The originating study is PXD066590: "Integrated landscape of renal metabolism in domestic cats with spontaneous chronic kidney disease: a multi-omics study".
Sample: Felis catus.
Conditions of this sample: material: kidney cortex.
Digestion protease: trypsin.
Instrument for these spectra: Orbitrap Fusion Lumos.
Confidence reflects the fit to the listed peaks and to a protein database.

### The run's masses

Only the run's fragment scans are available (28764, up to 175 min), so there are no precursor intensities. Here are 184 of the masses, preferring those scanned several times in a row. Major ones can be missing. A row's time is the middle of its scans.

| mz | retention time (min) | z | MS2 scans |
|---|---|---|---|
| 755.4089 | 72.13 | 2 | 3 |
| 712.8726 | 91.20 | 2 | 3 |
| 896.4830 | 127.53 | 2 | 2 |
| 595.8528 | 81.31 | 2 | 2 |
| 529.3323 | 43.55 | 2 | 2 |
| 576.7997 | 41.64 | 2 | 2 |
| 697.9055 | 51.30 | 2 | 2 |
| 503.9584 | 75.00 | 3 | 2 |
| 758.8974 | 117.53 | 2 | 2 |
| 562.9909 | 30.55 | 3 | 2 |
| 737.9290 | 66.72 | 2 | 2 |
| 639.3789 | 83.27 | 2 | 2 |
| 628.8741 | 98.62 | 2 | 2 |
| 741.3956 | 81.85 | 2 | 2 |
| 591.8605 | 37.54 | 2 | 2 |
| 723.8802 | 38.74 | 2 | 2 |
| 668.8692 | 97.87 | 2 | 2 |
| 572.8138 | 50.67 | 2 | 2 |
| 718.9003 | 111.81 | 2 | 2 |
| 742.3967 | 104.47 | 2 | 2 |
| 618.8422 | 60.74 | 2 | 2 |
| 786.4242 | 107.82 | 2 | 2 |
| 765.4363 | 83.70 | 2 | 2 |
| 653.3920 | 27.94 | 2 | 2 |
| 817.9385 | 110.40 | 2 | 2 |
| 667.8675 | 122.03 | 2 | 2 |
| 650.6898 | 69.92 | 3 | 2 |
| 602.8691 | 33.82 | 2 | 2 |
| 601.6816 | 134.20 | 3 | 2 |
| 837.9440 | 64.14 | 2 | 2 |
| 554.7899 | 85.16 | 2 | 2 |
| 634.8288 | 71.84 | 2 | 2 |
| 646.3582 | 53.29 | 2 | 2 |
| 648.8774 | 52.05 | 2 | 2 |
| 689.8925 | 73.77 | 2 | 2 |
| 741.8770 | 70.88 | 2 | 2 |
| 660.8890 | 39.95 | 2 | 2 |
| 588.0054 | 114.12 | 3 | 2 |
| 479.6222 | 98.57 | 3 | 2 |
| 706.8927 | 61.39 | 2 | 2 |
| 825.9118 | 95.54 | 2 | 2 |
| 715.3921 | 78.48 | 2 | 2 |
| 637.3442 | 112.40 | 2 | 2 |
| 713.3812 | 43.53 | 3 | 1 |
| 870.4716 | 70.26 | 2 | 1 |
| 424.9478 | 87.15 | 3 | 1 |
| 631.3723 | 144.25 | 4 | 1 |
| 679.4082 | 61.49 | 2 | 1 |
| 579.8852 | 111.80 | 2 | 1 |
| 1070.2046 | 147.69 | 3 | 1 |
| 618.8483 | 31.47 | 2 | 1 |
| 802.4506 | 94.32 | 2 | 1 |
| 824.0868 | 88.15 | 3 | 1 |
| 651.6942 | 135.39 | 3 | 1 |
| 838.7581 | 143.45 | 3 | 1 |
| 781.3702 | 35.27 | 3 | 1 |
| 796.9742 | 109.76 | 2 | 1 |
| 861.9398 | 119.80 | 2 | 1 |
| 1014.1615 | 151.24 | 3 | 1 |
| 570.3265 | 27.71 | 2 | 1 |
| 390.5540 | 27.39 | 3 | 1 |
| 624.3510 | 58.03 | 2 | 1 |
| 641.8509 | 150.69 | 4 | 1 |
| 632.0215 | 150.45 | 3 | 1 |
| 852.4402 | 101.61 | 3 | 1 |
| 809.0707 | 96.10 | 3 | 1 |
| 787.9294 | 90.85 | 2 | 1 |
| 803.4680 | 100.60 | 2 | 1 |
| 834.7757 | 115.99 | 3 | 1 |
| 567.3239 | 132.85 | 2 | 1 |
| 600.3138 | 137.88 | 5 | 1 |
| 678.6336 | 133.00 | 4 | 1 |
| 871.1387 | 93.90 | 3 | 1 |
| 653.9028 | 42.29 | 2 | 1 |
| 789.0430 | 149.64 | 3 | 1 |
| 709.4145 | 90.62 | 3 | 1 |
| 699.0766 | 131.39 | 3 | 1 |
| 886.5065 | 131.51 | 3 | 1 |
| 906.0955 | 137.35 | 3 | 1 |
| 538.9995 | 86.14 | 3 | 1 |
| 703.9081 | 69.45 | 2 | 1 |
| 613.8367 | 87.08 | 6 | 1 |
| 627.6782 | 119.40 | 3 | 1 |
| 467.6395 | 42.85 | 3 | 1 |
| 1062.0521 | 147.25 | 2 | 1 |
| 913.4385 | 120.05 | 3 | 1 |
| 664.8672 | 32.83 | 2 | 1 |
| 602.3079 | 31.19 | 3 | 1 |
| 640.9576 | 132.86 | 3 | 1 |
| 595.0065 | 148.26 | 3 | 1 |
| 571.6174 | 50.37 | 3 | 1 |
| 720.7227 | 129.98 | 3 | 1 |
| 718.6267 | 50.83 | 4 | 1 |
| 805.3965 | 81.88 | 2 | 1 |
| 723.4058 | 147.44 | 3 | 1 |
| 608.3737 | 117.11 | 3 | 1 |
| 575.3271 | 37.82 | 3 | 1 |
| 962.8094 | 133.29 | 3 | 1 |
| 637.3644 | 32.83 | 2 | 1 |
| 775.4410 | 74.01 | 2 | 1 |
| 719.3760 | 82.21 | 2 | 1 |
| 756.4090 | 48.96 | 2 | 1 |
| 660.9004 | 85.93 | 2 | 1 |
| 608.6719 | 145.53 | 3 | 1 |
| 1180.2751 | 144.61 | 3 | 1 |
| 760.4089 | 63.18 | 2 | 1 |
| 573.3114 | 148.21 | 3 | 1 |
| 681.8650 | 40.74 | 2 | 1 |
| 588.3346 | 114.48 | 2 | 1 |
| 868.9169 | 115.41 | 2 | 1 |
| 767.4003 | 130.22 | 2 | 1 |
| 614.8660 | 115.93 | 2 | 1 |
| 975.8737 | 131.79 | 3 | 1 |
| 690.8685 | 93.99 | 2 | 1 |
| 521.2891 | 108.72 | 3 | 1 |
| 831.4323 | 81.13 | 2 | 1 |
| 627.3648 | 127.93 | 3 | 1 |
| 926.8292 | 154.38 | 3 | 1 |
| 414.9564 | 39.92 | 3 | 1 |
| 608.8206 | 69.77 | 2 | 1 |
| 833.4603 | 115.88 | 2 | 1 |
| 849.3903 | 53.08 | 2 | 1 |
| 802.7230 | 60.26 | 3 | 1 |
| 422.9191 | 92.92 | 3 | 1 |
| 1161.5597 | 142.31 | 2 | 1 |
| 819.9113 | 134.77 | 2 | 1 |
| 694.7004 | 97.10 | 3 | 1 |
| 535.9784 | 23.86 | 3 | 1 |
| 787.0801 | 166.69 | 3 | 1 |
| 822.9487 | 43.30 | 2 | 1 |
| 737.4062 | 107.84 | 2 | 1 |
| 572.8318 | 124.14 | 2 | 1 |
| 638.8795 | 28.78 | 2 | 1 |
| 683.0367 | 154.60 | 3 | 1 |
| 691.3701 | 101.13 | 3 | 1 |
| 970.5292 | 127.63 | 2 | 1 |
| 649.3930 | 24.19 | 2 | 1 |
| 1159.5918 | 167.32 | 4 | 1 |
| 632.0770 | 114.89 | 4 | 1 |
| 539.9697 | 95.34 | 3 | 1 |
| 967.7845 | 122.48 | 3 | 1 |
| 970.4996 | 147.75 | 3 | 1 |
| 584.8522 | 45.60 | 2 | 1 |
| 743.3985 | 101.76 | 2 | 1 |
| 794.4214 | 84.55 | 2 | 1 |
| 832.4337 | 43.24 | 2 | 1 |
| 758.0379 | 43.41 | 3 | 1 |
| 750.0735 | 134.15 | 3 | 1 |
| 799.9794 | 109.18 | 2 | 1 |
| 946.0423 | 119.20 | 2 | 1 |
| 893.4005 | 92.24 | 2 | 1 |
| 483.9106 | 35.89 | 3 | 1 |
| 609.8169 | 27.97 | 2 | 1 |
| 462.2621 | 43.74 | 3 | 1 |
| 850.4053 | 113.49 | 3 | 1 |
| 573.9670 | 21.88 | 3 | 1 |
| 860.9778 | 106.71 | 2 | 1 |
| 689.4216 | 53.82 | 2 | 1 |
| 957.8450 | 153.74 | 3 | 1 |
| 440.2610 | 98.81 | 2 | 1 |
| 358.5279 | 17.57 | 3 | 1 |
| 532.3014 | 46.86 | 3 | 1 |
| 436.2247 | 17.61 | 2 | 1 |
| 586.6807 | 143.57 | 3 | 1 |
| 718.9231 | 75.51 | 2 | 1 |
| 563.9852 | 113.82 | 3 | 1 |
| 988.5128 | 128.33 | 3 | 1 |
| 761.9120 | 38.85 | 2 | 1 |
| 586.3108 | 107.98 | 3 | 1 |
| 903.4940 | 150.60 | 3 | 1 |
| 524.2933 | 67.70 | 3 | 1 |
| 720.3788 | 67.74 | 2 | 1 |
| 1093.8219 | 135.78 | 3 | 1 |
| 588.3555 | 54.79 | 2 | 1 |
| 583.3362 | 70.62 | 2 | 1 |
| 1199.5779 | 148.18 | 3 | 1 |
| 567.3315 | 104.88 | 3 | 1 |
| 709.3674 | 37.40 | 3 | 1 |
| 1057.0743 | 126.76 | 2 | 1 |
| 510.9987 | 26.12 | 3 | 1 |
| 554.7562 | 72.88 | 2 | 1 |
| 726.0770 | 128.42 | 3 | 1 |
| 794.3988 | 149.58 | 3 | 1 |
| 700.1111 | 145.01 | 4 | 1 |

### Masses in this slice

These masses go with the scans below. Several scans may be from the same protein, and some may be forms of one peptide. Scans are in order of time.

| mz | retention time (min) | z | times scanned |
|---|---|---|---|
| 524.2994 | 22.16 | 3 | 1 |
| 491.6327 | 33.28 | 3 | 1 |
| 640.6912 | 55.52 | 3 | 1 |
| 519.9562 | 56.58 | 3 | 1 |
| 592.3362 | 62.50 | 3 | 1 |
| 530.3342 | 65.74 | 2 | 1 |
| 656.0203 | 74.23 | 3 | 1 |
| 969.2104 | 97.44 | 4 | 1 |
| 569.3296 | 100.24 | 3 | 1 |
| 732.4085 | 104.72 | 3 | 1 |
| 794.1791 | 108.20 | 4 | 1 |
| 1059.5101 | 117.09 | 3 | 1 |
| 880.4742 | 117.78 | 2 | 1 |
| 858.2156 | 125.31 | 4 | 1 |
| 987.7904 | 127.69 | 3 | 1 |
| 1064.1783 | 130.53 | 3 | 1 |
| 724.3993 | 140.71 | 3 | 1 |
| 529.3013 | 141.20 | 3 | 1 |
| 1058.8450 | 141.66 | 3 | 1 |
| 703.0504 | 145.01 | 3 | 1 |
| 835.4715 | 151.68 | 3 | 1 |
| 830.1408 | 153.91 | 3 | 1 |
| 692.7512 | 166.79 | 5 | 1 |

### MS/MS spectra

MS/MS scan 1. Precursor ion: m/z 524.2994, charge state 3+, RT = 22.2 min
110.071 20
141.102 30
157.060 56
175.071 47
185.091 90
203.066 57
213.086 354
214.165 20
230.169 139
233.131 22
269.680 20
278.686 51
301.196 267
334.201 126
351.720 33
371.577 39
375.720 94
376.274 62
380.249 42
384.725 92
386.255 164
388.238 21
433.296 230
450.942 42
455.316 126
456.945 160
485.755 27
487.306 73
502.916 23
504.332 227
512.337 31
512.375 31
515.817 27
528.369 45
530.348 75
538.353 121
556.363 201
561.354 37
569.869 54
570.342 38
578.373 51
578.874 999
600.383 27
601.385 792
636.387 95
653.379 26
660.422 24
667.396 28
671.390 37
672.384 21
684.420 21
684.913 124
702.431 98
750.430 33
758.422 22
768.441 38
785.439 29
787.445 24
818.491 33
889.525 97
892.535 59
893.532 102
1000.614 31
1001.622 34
Assignments:
- 376.274: y1+
- 433.296: y2+
- 504.332: y3+
- 601.385: y4+
- 301.196: y4++
- 702.431: y5+
- 351.720: y5++
- 530.348: y6++
- 578.874: y7++
- 636.387: y8++
- 684.913: y9++
- 456.945: y9+++
- 203.066: b2+
- 485.755: b7++
- 487.306: y3-NH3+
- 684.420: y5-H2O+
- 569.869: y7-H2O++
- 175.071: a2+
- 185.091: int DP-CO
- 213.086: int DP
- 455.316: int PK(+229.16)
- 538.353: int PK(+229.16)T-H2O
- 556.363: int PK(+229.16)T
- 570.342: int DPK(+229.16)
- 667.396: int PDPK(+229.16)
- 671.390: int DPK(+229.16)T
- 768.441: int PDPK(+229.16)T
- 230.169: cleaved tag
Match: SDPDPK(+229.16)TPAGK(+229.16)
Match confidence: 0.99

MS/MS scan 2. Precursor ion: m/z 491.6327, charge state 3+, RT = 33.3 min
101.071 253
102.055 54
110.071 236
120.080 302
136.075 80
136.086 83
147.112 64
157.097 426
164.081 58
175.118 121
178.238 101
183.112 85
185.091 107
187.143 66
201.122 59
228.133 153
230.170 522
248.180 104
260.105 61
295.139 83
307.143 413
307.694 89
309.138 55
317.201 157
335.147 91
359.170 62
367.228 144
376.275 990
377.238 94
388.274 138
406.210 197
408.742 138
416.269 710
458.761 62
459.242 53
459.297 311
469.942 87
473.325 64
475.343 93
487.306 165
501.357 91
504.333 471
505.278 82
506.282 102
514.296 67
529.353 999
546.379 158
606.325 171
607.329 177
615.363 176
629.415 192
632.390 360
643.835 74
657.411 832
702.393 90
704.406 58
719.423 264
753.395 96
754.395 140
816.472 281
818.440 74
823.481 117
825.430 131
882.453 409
Assignments:
- 376.275: y1+
- 504.333: y2+
- 632.390: y3+
- 719.423: y4+
- 816.472: y5+
- 408.742: y5++
- 317.201: b1+
- 416.269: b2+
- 529.353: b3+
- 657.411: b4+
- 487.306: y2-NH3+
- 615.363: y3-NH3+
- 702.393: y4-NH3+
- 823.481: b6-H2O+
- 388.274: a2+
- 501.357: a3+
- 629.415: a4+
- 157.097: int PS-CO
- 185.091: int PS
- 101.071: Q immonium
- 230.170: cleaved tag
Match: (+229.16)-SVLQPSQQK(+229.16)
Match confidence: 0.99

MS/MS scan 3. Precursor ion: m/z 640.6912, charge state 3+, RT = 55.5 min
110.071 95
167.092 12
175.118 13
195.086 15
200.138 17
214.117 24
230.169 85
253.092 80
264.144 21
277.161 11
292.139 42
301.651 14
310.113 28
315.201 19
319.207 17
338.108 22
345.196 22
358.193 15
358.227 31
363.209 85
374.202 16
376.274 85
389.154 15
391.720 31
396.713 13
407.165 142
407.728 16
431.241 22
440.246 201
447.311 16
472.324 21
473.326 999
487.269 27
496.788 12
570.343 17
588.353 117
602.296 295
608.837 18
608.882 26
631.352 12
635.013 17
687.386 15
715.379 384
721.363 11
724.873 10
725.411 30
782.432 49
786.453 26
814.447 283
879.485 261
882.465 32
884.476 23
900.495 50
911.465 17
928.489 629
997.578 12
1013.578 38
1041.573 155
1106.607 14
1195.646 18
Assignments:
- 376.274: y1+
- 473.326: y2+
- 588.353: y3+
- 725.411: y4+
- 363.209: y4++
- 782.432: y5+
- 391.720: y5++
- 879.485: y6+
- 440.246: y6++
- 496.788: y7++
- 1106.607: y8+
- 358.227: b1+
- 487.269: b2+
- 602.296: b3+
- 715.379: b4+
- 814.447: b5+
- 928.489: b6+
- 1041.573: b7+
- 1195.646: b9+
- 570.343: y3-H2O+
- 431.241: y6-H2O++
- 911.465: b6-NH3+
- 687.386: a4+
- 786.453: a5+
- 900.495: a6+
- 1013.578: a7+
- 635.013: p-NH3+++
- 167.092: int GH-CO
- 195.086: int GH
- 214.117: int VN
- 253.092: int HD
- 292.139: int PGH
- 310.113: int GHD
- 407.165: int PGHD
- 110.071: H immonium
- 230.169: cleaved tag
Match: (+229.16)-QEDLVNIPGHDPK(+229.16)
Match confidence: 0.99

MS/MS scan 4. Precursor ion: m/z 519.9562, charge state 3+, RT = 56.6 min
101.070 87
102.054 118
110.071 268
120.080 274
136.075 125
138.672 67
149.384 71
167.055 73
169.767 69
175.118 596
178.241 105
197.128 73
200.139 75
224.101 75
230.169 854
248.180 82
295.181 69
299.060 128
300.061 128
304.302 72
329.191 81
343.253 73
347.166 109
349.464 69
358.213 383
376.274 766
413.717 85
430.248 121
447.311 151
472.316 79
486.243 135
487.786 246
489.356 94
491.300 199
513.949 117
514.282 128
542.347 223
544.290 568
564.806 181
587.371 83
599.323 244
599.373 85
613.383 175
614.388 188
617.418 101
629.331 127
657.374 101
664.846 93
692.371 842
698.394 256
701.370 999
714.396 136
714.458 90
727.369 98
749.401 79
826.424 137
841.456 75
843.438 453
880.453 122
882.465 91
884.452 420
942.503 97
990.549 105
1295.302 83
Assignments:
- 175.118: y1+
- 347.166: y3+
- 358.213: y6++
- 564.806: y10++
- 629.331: y11++
- 430.248: b2+
- 544.290: b3+
- 657.374: b4+
- 714.396: b5+
- 843.438: b6+
- 942.503: b7+
- 692.371: b11++
- 486.243: y4-NH3+
- 599.323: y5-NH3+
- 698.394: y6-NH3+
- 884.452: y8-NH3+
- 513.949: p-H2O+++
- 514.282: p-NH3+++
- 102.054: E immonium
- 230.169: cleaved tag
Match: (+229.16)-AENLGEVLRGDR
Match confidence: 0.99

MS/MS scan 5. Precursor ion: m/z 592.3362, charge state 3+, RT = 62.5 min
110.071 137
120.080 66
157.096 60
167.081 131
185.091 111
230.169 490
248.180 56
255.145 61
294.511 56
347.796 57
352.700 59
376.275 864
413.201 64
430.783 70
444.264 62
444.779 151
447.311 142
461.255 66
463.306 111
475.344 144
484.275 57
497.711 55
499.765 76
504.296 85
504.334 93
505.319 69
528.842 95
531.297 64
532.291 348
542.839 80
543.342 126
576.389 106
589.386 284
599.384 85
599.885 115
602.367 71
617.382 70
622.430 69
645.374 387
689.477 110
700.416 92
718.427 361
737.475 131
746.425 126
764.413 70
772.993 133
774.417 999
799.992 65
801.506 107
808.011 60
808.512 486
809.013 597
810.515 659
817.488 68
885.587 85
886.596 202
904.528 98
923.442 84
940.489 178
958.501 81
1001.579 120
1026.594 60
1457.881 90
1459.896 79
Assignments:
- 376.275: y1+
- 475.344: y2+
- 589.386: y3+
- 718.427: y4+
- 817.488: y5+
- 904.528: y6+
- 1001.579: y7+
- 461.255: b3+
- 532.291: b4+
- 645.374: b5+
- 774.417: b6+
- 958.501: b8+
- 700.416: y4-H2O+
- 940.489: b8-H2O+
- 504.296: a4+
- 617.382: a5+
- 746.425: a6+
- 413.201: int EPSV
- 230.169: cleaved tag
Match: (+229.16)-SGSALEPSVENVK(+229.16)
Match confidence: 0.99

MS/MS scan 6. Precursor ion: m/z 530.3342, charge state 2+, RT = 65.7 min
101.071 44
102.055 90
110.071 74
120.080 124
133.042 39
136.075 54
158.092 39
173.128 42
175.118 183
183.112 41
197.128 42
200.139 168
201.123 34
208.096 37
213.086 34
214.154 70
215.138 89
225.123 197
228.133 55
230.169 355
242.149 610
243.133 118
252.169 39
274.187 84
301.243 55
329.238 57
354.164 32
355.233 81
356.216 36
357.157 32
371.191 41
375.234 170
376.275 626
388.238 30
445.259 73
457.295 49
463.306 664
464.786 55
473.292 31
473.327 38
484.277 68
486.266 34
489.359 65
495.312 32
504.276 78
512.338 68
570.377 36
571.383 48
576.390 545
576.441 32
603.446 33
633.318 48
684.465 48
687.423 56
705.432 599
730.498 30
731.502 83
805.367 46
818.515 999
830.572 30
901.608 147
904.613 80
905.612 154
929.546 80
Assignments:
- 376.275: y1+
- 463.306: y2+
- 576.390: y3+
- 705.432: y4+
- 818.515: y5+
- 242.149: b2+
- 355.233: b3+
- 484.277: b4+
- 687.423: y4-H2O+
- 929.546: y6-NH3+
- 464.786: y6-H2O++
- 225.123: b2-NH3+
- 214.154: a2+
- 173.128: int LS-CO
- 183.112: int LS-H2O
- 201.123: int LS
- 215.138: int LE-CO
- 243.133: int LE
- 356.216: int LEL
- 371.191: int QLE
- 101.071: Q immonium
- 102.055: E immonium
- 230.169: cleaved tag
Match: LQLELSK(+229.16)
Match confidence: 0.98

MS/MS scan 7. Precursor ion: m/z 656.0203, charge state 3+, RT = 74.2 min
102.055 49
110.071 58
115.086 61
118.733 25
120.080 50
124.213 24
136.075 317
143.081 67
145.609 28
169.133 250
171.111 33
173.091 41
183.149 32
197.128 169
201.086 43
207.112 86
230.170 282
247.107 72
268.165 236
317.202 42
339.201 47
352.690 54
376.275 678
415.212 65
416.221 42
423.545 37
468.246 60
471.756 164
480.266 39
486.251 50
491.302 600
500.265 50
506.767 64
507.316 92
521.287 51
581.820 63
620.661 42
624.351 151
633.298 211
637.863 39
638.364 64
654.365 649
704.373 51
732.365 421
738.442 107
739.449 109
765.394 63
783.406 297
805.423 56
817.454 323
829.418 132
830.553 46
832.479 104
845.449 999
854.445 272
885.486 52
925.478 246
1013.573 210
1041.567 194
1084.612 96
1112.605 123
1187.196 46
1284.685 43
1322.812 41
Assignments:
- 376.275: y1+
- 491.302: y2+
- 654.365: y3+
- 783.406: y4+
- 854.445: y5+
- 925.478: y6+
- 633.298: b5+
- 732.365: b6+
- 845.449: b7+
- 471.756: b8++
- 1041.567: b9+
- 521.287: b9++
- 1112.605: b10+
- 765.394: y4-H2O+
- 486.251: b4-H2O+
- 704.373: a6+
- 817.454: a7+
- 1013.573: a9+
- 1084.612: a10+
- 115.086: int AA-CO
- 143.081: int AA
- 169.133: int PV-CO
- 171.111: int VA
- 173.091: int AE-CO
- 197.128: int PV
- 201.086: int AE
- 268.165: int PVA
- 339.201: int PVAA
- 468.246: int PVAAE
- 102.055: E immonium
- 120.080: F immonium
- 136.075: Y immonium
- 230.170: cleaved tag
Match: FAREEVIPVAAEYDK(+229.16)
Match confidence: 0.99

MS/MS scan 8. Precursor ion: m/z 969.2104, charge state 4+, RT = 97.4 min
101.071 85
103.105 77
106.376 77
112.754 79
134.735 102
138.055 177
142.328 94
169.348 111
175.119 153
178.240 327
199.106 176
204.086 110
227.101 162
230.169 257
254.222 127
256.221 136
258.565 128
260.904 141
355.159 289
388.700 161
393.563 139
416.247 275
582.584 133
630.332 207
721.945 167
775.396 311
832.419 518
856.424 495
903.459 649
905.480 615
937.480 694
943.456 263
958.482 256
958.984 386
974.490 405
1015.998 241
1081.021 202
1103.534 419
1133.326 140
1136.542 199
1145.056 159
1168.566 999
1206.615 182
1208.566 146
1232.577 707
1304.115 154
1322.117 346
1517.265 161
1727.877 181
Assignments:
- 175.119: y1+
- 630.332: y6+
- 856.424: y8+
- 943.456: y9+
- 1168.566: y11+
- 1727.877: y14+
- 958.482: y16++
- 1015.998: y17++
- 1208.566: y20++
- 416.247: b1+
- 775.396: b4+
- 832.419: b5+
- 903.459: b6+
- 974.490: b7+
- 1103.534: b8+
- 1232.577: b9+
- 199.106: int EP-CO
- 227.101: int EP
- 355.159: int PEQ
- 101.071: Q immonium
- 230.169: cleaved tag
- 958.984: y16++ isotope
Match: (+229.16)-WLMDGAAEEPEQQEDSTSK(+229.16)DPQSPEGQAQAR
Match confidence: 0.99

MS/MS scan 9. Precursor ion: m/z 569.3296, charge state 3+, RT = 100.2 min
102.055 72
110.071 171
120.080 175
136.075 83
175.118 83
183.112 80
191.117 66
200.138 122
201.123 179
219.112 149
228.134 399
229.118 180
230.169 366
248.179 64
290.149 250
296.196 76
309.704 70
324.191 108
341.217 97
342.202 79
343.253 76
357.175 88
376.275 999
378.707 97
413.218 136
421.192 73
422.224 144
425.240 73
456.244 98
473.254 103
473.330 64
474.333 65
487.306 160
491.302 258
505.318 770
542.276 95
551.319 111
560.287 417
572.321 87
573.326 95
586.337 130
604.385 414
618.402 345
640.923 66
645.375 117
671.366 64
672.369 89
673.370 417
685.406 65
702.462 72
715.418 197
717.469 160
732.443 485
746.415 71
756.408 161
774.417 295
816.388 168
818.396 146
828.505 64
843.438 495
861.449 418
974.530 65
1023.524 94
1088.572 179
Assignments:
- 376.275: y1+
- 505.318: y2+
- 618.402: y3+
- 309.704: y3++
- 732.443: y4+
- 473.254: b2+
- 560.287: b3+
- 673.370: b4+
- 774.417: b5+
- 861.449: b6+
- 974.530: b7+
- 1088.572: b8+
- 487.306: y2-H2O+
- 715.418: y4-NH3+
- 828.505: y5-NH3+
- 542.276: b3-H2O+
- 756.408: b5-H2O+
- 843.438: b6-H2O+
- 645.375: a4+
- 183.112: int SL-H2O
- 200.138: int LN-CO
- 201.123: int SL
- 228.134: int LN
- 341.217: int LNL
- 357.175: int NLE
- 102.055: E immonium
- 230.169: cleaved tag
Match: (+229.16)-NESLTSLNLEK(+229.16)
Match confidence: 0.99

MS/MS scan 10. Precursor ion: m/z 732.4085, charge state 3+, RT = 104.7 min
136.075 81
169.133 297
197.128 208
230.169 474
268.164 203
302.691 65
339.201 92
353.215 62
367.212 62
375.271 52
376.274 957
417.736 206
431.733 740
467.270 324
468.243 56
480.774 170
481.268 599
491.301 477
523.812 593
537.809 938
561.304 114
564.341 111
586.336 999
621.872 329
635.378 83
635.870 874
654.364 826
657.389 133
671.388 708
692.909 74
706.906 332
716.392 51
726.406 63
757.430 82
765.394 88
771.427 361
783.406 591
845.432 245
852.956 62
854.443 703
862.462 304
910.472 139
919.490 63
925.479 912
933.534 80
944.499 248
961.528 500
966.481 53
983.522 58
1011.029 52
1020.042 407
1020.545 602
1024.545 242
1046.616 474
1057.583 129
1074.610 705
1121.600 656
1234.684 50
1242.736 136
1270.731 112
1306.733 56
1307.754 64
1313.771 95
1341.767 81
Relative to scan 7, the neutral mass is about 229.16 Da heavier. The peaks in common include that scan's y1+, y2+, y3+, y4+, y5+ and y6+. Moved by the same mass, divided by the ion's charge: that scan's b5+ to 862.462, b6+ to 961.528, b7+ to 1074.610, b8++ to 586.336, b9+ to 1270.731.
Assignments:
- 376.274: y1+
- 491.301: y2+
- 654.364: y3+
- 783.406: y4+
- 854.443: y5+
- 925.479: y6+
- 1024.545: y7+
- 1121.600: y8+
- 561.304: y8++
- 1234.684: y9+
- 302.691: b3++
- 367.212: b4++
- 862.462: b5+
- 431.733: b5++
- 961.528: b6+
- 481.268: b6++
- 1074.610: b7+
- 537.809: b7++
- 586.336: b8++
- 1270.731: b9+
- 635.870: b9++
- 1341.767: b10+
- 671.388: b10++
- 706.906: b11++
- 771.427: b12++
- 852.956: b13++
- 910.472: b14++
- 765.394: y4-H2O+
- 716.392: b4-NH3+
- 845.432: b5-NH3+
- 944.499: b6-NH3+
- 1057.583: b7-NH3+
- 933.534: a6+
- 1046.616: a7+
- 1242.736: a9+
- 1313.771: a10+
- 726.406: p-H2O+++
- 169.133: int PV-CO
- 197.128: int PV
- 268.164: int PVA
- 339.201: int PVAA
- 468.243: int PVAAE
- 136.075: Y immonium
- 230.169: cleaved tag
Match: (+229.16)-FAREEVIPVAAEYDK(+229.16)
Match confidence: 0.99

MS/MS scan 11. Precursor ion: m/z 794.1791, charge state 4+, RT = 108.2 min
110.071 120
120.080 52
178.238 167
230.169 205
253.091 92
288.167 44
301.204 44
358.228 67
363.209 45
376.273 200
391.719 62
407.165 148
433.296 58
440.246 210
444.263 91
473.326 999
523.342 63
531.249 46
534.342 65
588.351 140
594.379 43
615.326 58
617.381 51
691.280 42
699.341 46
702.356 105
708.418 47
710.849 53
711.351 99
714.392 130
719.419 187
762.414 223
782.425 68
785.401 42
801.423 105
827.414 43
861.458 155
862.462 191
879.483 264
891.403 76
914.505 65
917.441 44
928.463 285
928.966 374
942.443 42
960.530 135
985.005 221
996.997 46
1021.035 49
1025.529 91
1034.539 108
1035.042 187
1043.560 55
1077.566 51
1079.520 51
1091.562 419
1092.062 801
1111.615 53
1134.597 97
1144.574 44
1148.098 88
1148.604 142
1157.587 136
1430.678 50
Relative to scan 3, this peptide measures about 1253.64 Da heavier. The peaks in common include scan 3's y1+, y2+, y3+, y4++, y5+, y5++, y6+ and y6++.
Assignments:
- 376.273: y1+
- 473.326: y2+
- 588.351: y3+
- 363.209: y4++
- 782.425: y5+
- 391.719: y5++
- 879.483: y6+
- 440.246: y6++
- 358.228: b1+
- 615.326: b4+
- 702.356: b5+
- 801.423: b6+
- 914.505: b7+
- 1157.587: b9+
- 928.463: b15++
- 985.005: b16++
- 1034.539: b17++
- 1091.562: b18++
- 1148.098: b19++
- 862.462: y6-NH3+
- 1025.529: b8-NH3+
- 253.091: int HD
- 407.165: int PGHD
- 110.071: H immonium
- 230.169: cleaved tag
- 928.966: b15++ isotope
- 1035.042: b17++ isotope
- 1092.062: b18++ isotope
- 1148.604: b19++ isotope
Match: (+229.16)-QGAESVLQN(+0.98)GLRQEDLVNIPGHDPK(+229.16)
Match confidence: 0.90
Could also be: (+229.16)-QGAESVLQ(+0.98)NGLRQEDLVNIPGHDPK(+229.16), 0.05
Same sequence; the site is what is uncertain.

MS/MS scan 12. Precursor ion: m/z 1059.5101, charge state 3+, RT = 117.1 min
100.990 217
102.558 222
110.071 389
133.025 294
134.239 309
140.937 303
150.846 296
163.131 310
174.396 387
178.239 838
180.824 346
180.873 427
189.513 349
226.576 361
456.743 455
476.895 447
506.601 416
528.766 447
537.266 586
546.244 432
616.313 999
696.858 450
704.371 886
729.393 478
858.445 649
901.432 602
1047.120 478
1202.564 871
Assignments:
- 704.371: y6+
- 537.266: y9++
- 616.313: b3+
- 729.393: b4+
- 858.445: b5+
- 1202.564: b8+
- 901.432: y17-NH3++
- 110.071: H immonium
Match: (+229.16)-QEELENTEVGVQGGAFEGTHMGPFVER
Match confidence: 0.60
Could also be: none of these, 0.40

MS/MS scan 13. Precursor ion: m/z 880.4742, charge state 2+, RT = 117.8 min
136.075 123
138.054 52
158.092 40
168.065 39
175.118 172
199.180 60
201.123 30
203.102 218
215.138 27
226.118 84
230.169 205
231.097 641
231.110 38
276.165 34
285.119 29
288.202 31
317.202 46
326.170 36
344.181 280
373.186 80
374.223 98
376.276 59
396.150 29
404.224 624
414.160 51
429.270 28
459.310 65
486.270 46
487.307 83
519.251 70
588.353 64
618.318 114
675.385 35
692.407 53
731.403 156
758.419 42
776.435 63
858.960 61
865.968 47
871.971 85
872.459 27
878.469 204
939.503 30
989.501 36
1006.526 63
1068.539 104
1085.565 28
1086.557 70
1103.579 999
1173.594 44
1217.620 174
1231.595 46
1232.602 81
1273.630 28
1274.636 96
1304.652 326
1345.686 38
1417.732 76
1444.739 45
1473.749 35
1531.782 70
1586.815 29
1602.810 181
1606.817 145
Assignments:
- 175.118: y1+
- 288.202: y2+
- 692.407: y5+
- 1085.565: y8+
- 1273.630: y10+
- 317.202: b1+
- 374.223: b2+
- 487.307: b3+
- 588.353: b4+
- 675.385: b5+
- 776.435: b6+
- 939.503: b7+
- 1068.539: b8+
- 1231.595: b9+
- 158.092: y1-NH3+
- 758.419: b6-H2O+
- 459.310: a3+
- 136.075: Y immonium
- 230.169: cleaved tag
Match: (+229.16)-SGITSTYEYLQLR
Match confidence: 0.99

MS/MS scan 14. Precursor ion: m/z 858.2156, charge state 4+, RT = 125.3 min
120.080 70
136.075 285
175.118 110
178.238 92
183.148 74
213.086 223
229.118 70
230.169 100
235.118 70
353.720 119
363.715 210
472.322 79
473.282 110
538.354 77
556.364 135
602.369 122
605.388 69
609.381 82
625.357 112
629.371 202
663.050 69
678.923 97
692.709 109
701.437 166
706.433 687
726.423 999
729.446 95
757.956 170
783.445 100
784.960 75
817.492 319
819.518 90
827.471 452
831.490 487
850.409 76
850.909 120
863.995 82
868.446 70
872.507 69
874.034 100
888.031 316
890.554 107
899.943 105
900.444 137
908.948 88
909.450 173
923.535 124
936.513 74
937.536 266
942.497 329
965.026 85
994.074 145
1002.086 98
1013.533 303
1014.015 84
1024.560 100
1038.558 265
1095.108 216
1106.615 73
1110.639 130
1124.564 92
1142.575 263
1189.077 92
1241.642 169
Assignments:
- 175.118: y1+
- 473.282: y4+
- 629.371: y6+
- 726.423: y7+
- 363.715: y7++
- 827.471: y8+
- 942.497: y9+
- 1013.533: y10+
- 1142.575: y11+
- 1241.642: y12+
- 936.513: b14++
- 965.026: b15++
- 1038.558: b16++
- 692.709: b16+++
- 1095.108: b17++
- 1124.564: y11-H2O+
- 538.354: int PK(+229.16)T-H2O
- 556.364: int PK(+229.16)T
- 120.080: F immonium
- 230.169: cleaved tag
Match: SDPDPK(+229.16)TPAGK(+229.16)AFTGFIVEADTPGVQIGR
Match confidence: 0.90

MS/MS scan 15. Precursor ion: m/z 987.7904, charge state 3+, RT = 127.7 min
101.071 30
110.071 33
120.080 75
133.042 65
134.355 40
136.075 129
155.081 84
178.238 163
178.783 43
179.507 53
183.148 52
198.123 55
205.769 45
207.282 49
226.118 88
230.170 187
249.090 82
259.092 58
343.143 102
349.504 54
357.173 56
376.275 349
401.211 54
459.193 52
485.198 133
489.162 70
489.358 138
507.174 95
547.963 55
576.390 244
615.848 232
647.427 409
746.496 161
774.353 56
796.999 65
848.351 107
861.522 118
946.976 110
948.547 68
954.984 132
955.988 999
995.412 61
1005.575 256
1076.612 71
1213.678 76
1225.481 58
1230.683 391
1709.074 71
Assignments:
- 376.275: y1+
- 489.358: y2+
- 576.390: y3+
- 647.427: y4+
- 746.496: y5+
- 861.522: y6+
- 948.547: y7+
- 1005.575: y8+
- 1076.612: y9+
- 1230.683: y11+
- 615.848: y11++
- 249.090: b2+
- 507.174: b4+
- 848.351: b7+
- 489.162: b4-H2O+
- 155.081: int PG
- 226.118: int PGA
- 259.092: int EE
- 485.198: int PGAGSD
- 133.042: C(cam) immonium
- 136.075: Y immonium
- 230.170: cleaved tag
Match: M(+15.99)TEEPLMC(+57.02)AYC(+57.02)VTEPGAGSDVASIK(+229.16)
Match confidence: 0.99

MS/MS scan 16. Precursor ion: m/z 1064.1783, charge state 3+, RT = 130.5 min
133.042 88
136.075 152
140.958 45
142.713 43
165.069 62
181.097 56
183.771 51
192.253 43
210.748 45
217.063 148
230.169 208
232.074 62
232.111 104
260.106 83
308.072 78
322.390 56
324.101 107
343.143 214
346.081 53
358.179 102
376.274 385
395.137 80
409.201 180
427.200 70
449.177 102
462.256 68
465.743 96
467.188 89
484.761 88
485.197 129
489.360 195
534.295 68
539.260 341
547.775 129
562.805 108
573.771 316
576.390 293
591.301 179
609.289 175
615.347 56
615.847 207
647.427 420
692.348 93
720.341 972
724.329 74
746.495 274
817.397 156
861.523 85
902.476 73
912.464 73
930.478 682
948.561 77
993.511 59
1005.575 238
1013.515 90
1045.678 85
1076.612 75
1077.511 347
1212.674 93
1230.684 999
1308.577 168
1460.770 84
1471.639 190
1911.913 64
Compared with scan 15, this peptide measures about 229.16 Da heavier. Recurring here: scan 15's y4+, y5+, y6+, y7+, y8+, y9+, y11+ and y11++. Moved by the same mass: scan 15's b7+ to 1077.511.
Assignments:
- 376.274: y1+
- 489.360: y2+
- 576.390: y3+
- 647.427: y4+
- 746.495: y5+
- 861.523: y6+
- 948.561: y7+
- 1005.575: y8+
- 1076.612: y9+
- 1230.684: y11+
- 615.847: y11++
- 1460.770: y13+
- 462.256: b2+
- 591.301: b3+
- 720.341: b4+
- 817.397: b5+
- 930.478: b6+
- 1077.511: b7+
- 1308.577: b9+
- 1471.639: b10+
- 1212.674: y11-H2O+
- 912.464: b6-H2O+
- 1013.515: b7-CH4SO+
- 692.348: a4+
- 232.074: int C(+57.02)A
- 232.111: int C(+57.02)V-CO
- 260.106: int C(+57.02)V
- 308.072: int M(+15.99)C(+57.02)
- 324.101: int YC(+57.02)
- 358.179: int PLM(+15.99)
- 395.137: int C(+57.02)AY
- 485.197: int PGAGSD
- 133.042: C(cam) immonium
- 136.075: Y immonium
- 230.169: cleaved tag
Match: (+229.16)-MTEEPLM(+15.99)C(+57.02)AYC(+57.02)VTEPGAGSDVASIK(+229.16)
Match confidence: 0.99

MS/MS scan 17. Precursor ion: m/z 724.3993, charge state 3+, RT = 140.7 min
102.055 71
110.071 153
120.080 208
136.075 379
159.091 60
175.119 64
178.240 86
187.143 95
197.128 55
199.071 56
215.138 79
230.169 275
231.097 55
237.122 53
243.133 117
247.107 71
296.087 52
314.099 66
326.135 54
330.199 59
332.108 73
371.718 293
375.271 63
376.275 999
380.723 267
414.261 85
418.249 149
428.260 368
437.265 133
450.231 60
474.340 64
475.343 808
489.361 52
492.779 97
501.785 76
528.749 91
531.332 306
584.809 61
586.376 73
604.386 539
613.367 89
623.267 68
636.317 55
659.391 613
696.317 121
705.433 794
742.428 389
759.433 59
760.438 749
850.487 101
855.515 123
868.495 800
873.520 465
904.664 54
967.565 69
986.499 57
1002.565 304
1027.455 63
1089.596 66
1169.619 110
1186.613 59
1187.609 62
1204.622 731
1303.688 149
Assignments:
- 376.275: y1+
- 475.343: y2+
- 604.386: y3+
- 705.433: y4+
- 868.495: y5+
- 967.565: y6+
- 1169.619: y8+
- 418.249: b2+
- 531.332: b3+
- 659.391: b4+
- 760.438: b5+
- 873.520: b6+
- 1002.565: b7+
- 1089.596: b8+
- 1204.622: b9+
- 1303.688: b10+
- 586.376: y3-H2O+
- 850.487: y5-H2O+
- 742.428: b5-H2O+
- 855.515: b6-H2O+
- 1186.613: b9-H2O+
- 187.143: int TL-CO
- 197.128: int TL-H2O
- 215.138: int TL
- 231.097: int TE
- 243.133: int LE
- 314.099: int ESD-H2O
- 332.108: int ESD
- 102.055: E immonium
- 136.075: Y immonium
- 230.169: cleaved tag
- 1187.609: b9-H2O+ isotope
Match: (+229.16)-STLQTLESDVYTEVK(+229.16)
Match confidence: 0.99

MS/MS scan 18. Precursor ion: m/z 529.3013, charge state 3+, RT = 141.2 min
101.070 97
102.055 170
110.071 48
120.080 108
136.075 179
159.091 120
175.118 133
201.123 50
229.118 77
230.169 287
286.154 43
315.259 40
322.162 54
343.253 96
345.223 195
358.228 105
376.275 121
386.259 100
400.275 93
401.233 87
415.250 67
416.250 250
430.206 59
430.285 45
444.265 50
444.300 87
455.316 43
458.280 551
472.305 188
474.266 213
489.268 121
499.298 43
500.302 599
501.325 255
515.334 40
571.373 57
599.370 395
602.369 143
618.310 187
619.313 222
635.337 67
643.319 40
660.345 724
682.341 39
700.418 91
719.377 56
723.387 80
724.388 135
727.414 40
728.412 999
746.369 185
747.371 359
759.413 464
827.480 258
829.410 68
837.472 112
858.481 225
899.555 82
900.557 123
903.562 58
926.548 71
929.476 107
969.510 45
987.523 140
Assignments:
- 175.118: y1+
- 345.223: y3+
- 474.266: y4+
- 660.345: y5+
- 759.413: y6+
- 858.481: y7+
- 987.523: y8+
- 401.233: b3+
- 500.302: b4+
- 599.370: b5+
- 728.412: b6+
- 827.480: b7+
- 926.548: b8+
- 643.319: y5-NH3+
- 322.162: y5-NH3++
- 969.510: y8-H2O+
- 472.305: a4+
- 571.373: a5+
- 700.418: a6+
- 201.123: int VE-CO
- 229.118: int VE
- 286.154: int VW
- 102.055: E immonium
- 159.091: W immonium
- 230.169: cleaved tag
Match: (+229.16)-GGGVVEVVWEGLR
Match confidence: 0.99

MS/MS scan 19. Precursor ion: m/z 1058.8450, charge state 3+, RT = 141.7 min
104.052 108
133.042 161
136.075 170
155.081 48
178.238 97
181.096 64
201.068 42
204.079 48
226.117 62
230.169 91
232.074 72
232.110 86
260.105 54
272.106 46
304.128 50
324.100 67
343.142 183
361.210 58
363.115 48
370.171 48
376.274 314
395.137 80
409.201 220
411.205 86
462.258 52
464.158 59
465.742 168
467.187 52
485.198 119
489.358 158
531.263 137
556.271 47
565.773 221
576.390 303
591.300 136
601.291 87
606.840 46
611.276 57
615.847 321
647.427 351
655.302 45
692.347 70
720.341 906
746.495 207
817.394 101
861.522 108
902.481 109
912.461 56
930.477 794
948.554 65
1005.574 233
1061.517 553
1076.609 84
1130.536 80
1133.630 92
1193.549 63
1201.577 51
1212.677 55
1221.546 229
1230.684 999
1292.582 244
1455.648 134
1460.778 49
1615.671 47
Compared with scan 16, the neutral mass is about 16.00 Da lighter. Shared peaks include that scan's y5+, y6+, y7+, y8+, y9+, y11+, y11++ and y13+. Shifted by that mass: that scan's b7+ to 1061.517, b9+ to 1292.582, b10+ to 1455.648.
Assignments:
- 376.274: y1+
- 489.358: y2+
- 576.390: y3+
- 647.427: y4+
- 746.495: y5+
- 861.522: y6+
- 948.554: y7+
- 1005.574: y8+
- 1076.609: y9+
- 1133.630: y10+
- 1230.684: y11+
- 615.847: y11++
- 1460.778: y13+
- 361.210: b1+
- 462.258: b2+
- 591.300: b3+
- 720.341: b4+
- 817.394: b5+
- 930.477: b6+
- 1061.517: b7+
- 1221.546: b8+
- 1292.582: b9+
- 1455.648: b10+
- 1615.671: b11+
- 1212.677: y11-H2O+
- 606.840: y11-H2O++
- 912.461: b6-H2O+
- 692.347: a4+
- 902.481: a6+
- 1193.549: a8+
- 155.081: int PG
- 204.079: int C(+57.02)A-CO
- 226.117: int PGA
- 232.074: int C(+57.02)A
- 232.110: int C(+57.02)V-CO
- 260.105: int C(+57.02)V
- 324.100: int YC(+57.02)
- 363.115: int MC(+57.02)A
- 370.171: int PGAGS
- 395.137: int C(+57.02)AY
- 485.198: int PGAGSD
- 104.052: M immonium
- 133.042: C(cam) immonium
- 136.075: Y immonium
- 230.169: cleaved tag
Match: (+229.16)-MTEEPLMC(+57.02)AYC(+57.02)VTEPGAGSDVASIK(+229.16)
Match confidence: 0.99

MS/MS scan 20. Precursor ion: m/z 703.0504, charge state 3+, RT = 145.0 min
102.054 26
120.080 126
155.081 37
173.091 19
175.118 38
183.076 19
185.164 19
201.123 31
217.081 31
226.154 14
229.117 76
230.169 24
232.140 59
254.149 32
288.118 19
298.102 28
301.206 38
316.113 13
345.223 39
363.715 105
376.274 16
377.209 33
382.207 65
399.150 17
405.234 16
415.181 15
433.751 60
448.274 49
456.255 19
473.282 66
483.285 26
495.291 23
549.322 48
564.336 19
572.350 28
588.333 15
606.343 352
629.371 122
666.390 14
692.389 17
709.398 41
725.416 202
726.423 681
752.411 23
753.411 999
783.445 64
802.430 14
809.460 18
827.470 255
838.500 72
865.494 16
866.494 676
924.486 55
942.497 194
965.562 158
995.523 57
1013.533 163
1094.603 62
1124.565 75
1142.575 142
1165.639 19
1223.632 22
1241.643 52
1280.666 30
Compared with scan 14, the neutral mass is about 1322.70 Da lighter. Shared peaks include scan 14's y6+, y7+, y7++, y8+, y9+, y10+, y11+ and y12+.
Assignments:
- 175.118: y1+
- 232.140: y2+
- 345.223: y3+
- 473.282: y4+
- 572.350: y5+
- 629.371: y6+
- 726.423: y7+
- 363.715: y7++
- 827.470: y8+
- 942.497: y9+
- 1013.533: y10+
- 1142.575: y11+
- 1241.643: y12+
- 301.206: b1+
- 448.274: b2+
- 549.322: b3+
- 606.343: b4+
- 753.411: b5+
- 866.494: b6+
- 965.562: b7+
- 1094.603: b8+
- 1165.639: b9+
- 1280.666: b10+
- 456.255: y4-NH3+
- 709.398: y7-NH3+
- 809.460: y8-H2O+
- 405.234: y8-H2O++
- 924.486: y9-H2O+
- 995.523: y10-H2O+
- 1124.565: y11-H2O+
- 1223.632: y12-H2O+
- 588.333: b4-H2O+
- 725.416: a5+
- 838.500: a6+
- 155.081: int PG
- 201.123: int VE-CO
- 217.081: int DT
- 229.117: int VE
- 254.149: int PGV
- 288.118: int ADT
- 298.102: int EAD-H2O
- 316.113: int EAD
- 382.207: int PGVQ
- 415.181: int VEAD
- 495.291: int PGVQI
- 102.054: E immonium
- 120.080: F immonium
- 230.169: cleaved tag
Match: (+229.16)-AFTGFIVEADTPGVQIGR
Match confidence: 0.99

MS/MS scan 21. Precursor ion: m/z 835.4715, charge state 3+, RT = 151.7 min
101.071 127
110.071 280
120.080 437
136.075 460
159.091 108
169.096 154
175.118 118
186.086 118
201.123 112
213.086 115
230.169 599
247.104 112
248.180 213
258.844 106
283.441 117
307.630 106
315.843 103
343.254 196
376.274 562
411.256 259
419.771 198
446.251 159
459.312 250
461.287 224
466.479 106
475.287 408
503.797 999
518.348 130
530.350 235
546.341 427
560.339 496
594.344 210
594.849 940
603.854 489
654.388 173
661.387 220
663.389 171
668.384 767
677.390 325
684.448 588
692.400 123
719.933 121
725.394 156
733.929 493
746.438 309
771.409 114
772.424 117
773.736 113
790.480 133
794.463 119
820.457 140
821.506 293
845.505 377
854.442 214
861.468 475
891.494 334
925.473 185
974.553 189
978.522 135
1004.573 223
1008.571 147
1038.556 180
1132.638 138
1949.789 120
Assignments:
- 376.274: y1+
- 594.344: y3+
- 725.394: y4+
- 925.473: y6+
- 1038.556: y7+
- 343.254: b1+
- 684.448: b4+
- 821.506: b5+
- 411.256: b5++
- 475.287: b6++
- 503.797: b7++
- 560.339: b8++
- 603.854: b9++
- 677.390: b10++
- 733.929: b11++
- 790.480: b12++
- 459.312: y2-CH4SO+
- 530.350: y3-CH4SO+
- 661.387: y4-CH4SO+
- 861.468: y6-CH4SO+
- 974.553: y7-CH4SO+
- 594.849: b9-H2O++
- 668.384: b10-H2O++
- 186.086: int QG
- 201.123: int IS
- 101.071: Q immonium
- 110.071: H immonium
- 120.080: F immonium
- 230.169: cleaved tag
Match: (+229.16)-LLVEHQGISFLLAEMAM(+15.99)K(+229.16)
Match confidence: 0.95

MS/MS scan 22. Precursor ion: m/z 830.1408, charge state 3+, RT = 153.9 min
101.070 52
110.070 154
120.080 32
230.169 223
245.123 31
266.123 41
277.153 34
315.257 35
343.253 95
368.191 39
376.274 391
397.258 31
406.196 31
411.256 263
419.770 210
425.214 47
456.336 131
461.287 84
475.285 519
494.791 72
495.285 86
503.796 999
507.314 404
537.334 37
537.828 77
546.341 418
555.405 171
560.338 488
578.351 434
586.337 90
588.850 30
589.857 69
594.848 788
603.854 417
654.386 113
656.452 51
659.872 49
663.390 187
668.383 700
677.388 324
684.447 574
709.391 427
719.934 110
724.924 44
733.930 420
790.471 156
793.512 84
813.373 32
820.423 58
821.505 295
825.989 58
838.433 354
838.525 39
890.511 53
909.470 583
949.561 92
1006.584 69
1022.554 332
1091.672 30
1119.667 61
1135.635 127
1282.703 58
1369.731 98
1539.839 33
Relative to scan 21, this peptide measures about 15.99 Da lighter. The peaks in common include that scan's b6++, b7++, b8++, b9++, b10++, b11++, b12++ and y1+. Shifted by that mass: scan 21's y3+ to 578.351, y4+ to 709.391, y6+ to 909.470, y7+ to 1022.554.
Assignments:
- 376.274: y1+
- 507.314: y2+
- 578.351: y3+
- 709.391: y4+
- 838.433: y5+
- 909.470: y6+
- 1022.554: y7+
- 1135.635: y8+
- 1282.703: y9+
- 1369.731: y10+
- 1539.839: y12+
- 343.253: b1+
- 456.336: b2+
- 555.405: b3+
- 684.447: b4+
- 821.505: b5+
- 411.256: b5++
- 949.561: b6+
- 475.285: b6++
- 1006.584: b7+
- 503.796: b7++
- 1119.667: b8+
- 560.338: b8++
- 603.854: b9++
- 677.388: b10++
- 733.930: b11++
- 790.471: b12++
- 825.989: b13++
- 890.511: b14++
- 820.423: y5-H2O+
- 494.791: b7-H2O++
- 495.285: b7-NH3++
- 594.848: b9-H2O++
- 668.383: b10-H2O++
- 724.924: b11-H2O++
- 315.257: a1+
- 656.452: a4+
- 793.512: a5+
- 1091.672: a8+
- 266.123: int HQ
- 101.070: Q immonium
- 110.070: H immonium
- 120.080: F immonium
- 230.169: cleaved tag
Match: (+229.16)-LLVEHQGISFLLAEMAMK(+229.16)
Match confidence: 0.99

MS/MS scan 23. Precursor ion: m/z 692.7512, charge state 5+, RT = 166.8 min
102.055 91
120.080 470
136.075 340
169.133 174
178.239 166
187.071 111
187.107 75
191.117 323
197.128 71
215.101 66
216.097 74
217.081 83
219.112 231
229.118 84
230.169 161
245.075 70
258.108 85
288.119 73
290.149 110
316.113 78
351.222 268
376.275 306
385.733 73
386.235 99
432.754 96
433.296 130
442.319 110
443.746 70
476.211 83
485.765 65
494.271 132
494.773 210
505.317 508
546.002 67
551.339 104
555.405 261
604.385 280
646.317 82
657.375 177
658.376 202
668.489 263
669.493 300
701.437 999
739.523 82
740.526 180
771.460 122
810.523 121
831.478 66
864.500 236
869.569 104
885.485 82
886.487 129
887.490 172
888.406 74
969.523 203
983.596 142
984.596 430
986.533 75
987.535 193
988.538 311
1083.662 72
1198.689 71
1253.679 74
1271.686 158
Assignments:
- 376.275: y1+
- 505.317: y2+
- 604.385: y3+
- 701.437: y4+
- 351.222: y4++
- 864.500: y5+
- 432.754: y5++
- 219.112: b2+
- 290.149: b3+
- 476.211: b5+
- 646.317: b7+
- 191.117: a2+
- 169.133: int PV-CO
- 187.071: int AD
- 187.107: int DV-CO
- 197.128: int PV
- 215.101: int DV
- 216.097: int NT
- 217.081: int TD
- 229.118: int VE
- 258.108: int AAD
- 288.119: int ATD
- 102.055: E immonium
- 120.080: F immonium
- 136.075: Y immonium
- 230.169: cleaved tag
Match: AFAADVANQLATDAVQIFGGSGFNTEYPVEK(+229.16)
Match confidence: 0.90

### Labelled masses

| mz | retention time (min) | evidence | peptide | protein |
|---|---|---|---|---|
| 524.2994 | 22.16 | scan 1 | SDPDPK(+229.16)TPAGK(+229.16) | ALDH1A3 |
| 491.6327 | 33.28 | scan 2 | (+229.16)-SVLQPSQQK(+229.16) | NCKAP1 |
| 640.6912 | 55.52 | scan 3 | (+229.16)-QEDLVNIPGHDPK(+229.16) | SLC5A12 |
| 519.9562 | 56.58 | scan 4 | (+229.16)-AENLGEVLRGDR | TM9SF4 |
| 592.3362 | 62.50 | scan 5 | (+229.16)-SGSALEPSVENVK(+229.16) | PPM1B |
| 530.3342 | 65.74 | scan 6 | LQLELSK(+229.16) | LMNA |
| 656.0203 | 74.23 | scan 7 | FAREEVIPVAAEYDK(+229.16) | ALDH1A3 |
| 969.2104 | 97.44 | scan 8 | (+229.16)-WLMDGAAEEPEQQEDSTSK(+229.16)DPQSPEGQAQAR | PALM3 |
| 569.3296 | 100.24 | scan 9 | (+229.16)-NESLTSLNLEK(+229.16) | FAM162A |
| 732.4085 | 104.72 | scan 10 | (+229.16)-FAREEVIPVAAEYDK(+229.16) | ALDH1A3 |
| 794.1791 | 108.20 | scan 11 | (+229.16)-QGAESVLQN(+0.98)GLRQEDLVNIPGHDPK(+229.16) (site uncertain) | SLC5A12 |
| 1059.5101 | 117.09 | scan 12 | (+229.16)-QEELENTEVGVQGGAFEGTHMGPFVER (uncertain) | EHD2, if the peptide is right |
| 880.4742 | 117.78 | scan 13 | (+229.16)-SGITSTYEYLQLR | SLC5A12 |
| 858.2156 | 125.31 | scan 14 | SDPDPK(+229.16)TPAGK(+229.16)AFTGFIVEADTPGVQIGR | ALDH1A3 |
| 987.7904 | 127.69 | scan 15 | M(+15.99)TEEPLMC(+57.02)AYC(+57.02)VTEPGAGSDVASIK(+229.16) | ALDH1A3 |
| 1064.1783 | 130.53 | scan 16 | (+229.16)-MTEEPLM(+15.99)C(+57.02)AYC(+57.02)VTEPGAGSDVASIK(+229.16) | ALDH1A3 |
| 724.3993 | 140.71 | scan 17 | (+229.16)-STLQTLESDVYTEVK(+229.16) | CKAP4 |
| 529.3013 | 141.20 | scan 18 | (+229.16)-GGGVVEVVWEGLR | PALM3 |
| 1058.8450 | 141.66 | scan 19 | (+229.16)-MTEEPLMC(+57.02)AYC(+57.02)VTEPGAGSDVASIK(+229.16) | ALDH1A3 |
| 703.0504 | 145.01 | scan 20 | (+229.16)-AFTGFIVEADTPGVQIGR | ALDH1A3 |
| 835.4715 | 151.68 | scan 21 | (+229.16)-LLVEHQGISFLLAEMAM(+15.99)K(+229.16) | ALDH1A3 |
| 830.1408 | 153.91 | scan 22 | (+229.16)-LLVEHQGISFLLAEMAMK(+229.16) | ALDH1A3 |
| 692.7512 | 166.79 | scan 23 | AFAADVANQLATDAVQIFGGSGFNTEYPVEK(+229.16) | ALDH1A3 |

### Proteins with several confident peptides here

- Scans 1, 7, 10, 14, 15, 16, 19, 20, 21, 22 and 23: 7 peptides of Medium-chain specific acyl-CoA dehydrogenase, mitochondrial (ALDH1A3, A0ABI7Y1A1). These scans cover residues 115-129, 209-233, 267-295, 372-389 and 419-449 of its 481 residues.
- Scans 3, 11 and 13: 3 peptides of Solute carrier family 5 member 12 (SLC5A12, A0ABI7XJU8). These scans cover residues 106-118 and 580-604 of its 619 residues.
- Scans 8 and 18: 2 peptides of Paralemmin 3 (PALM3, A0ABI8ASW0). These scans cover residues 65-95 and 229-241 of its 743 residues.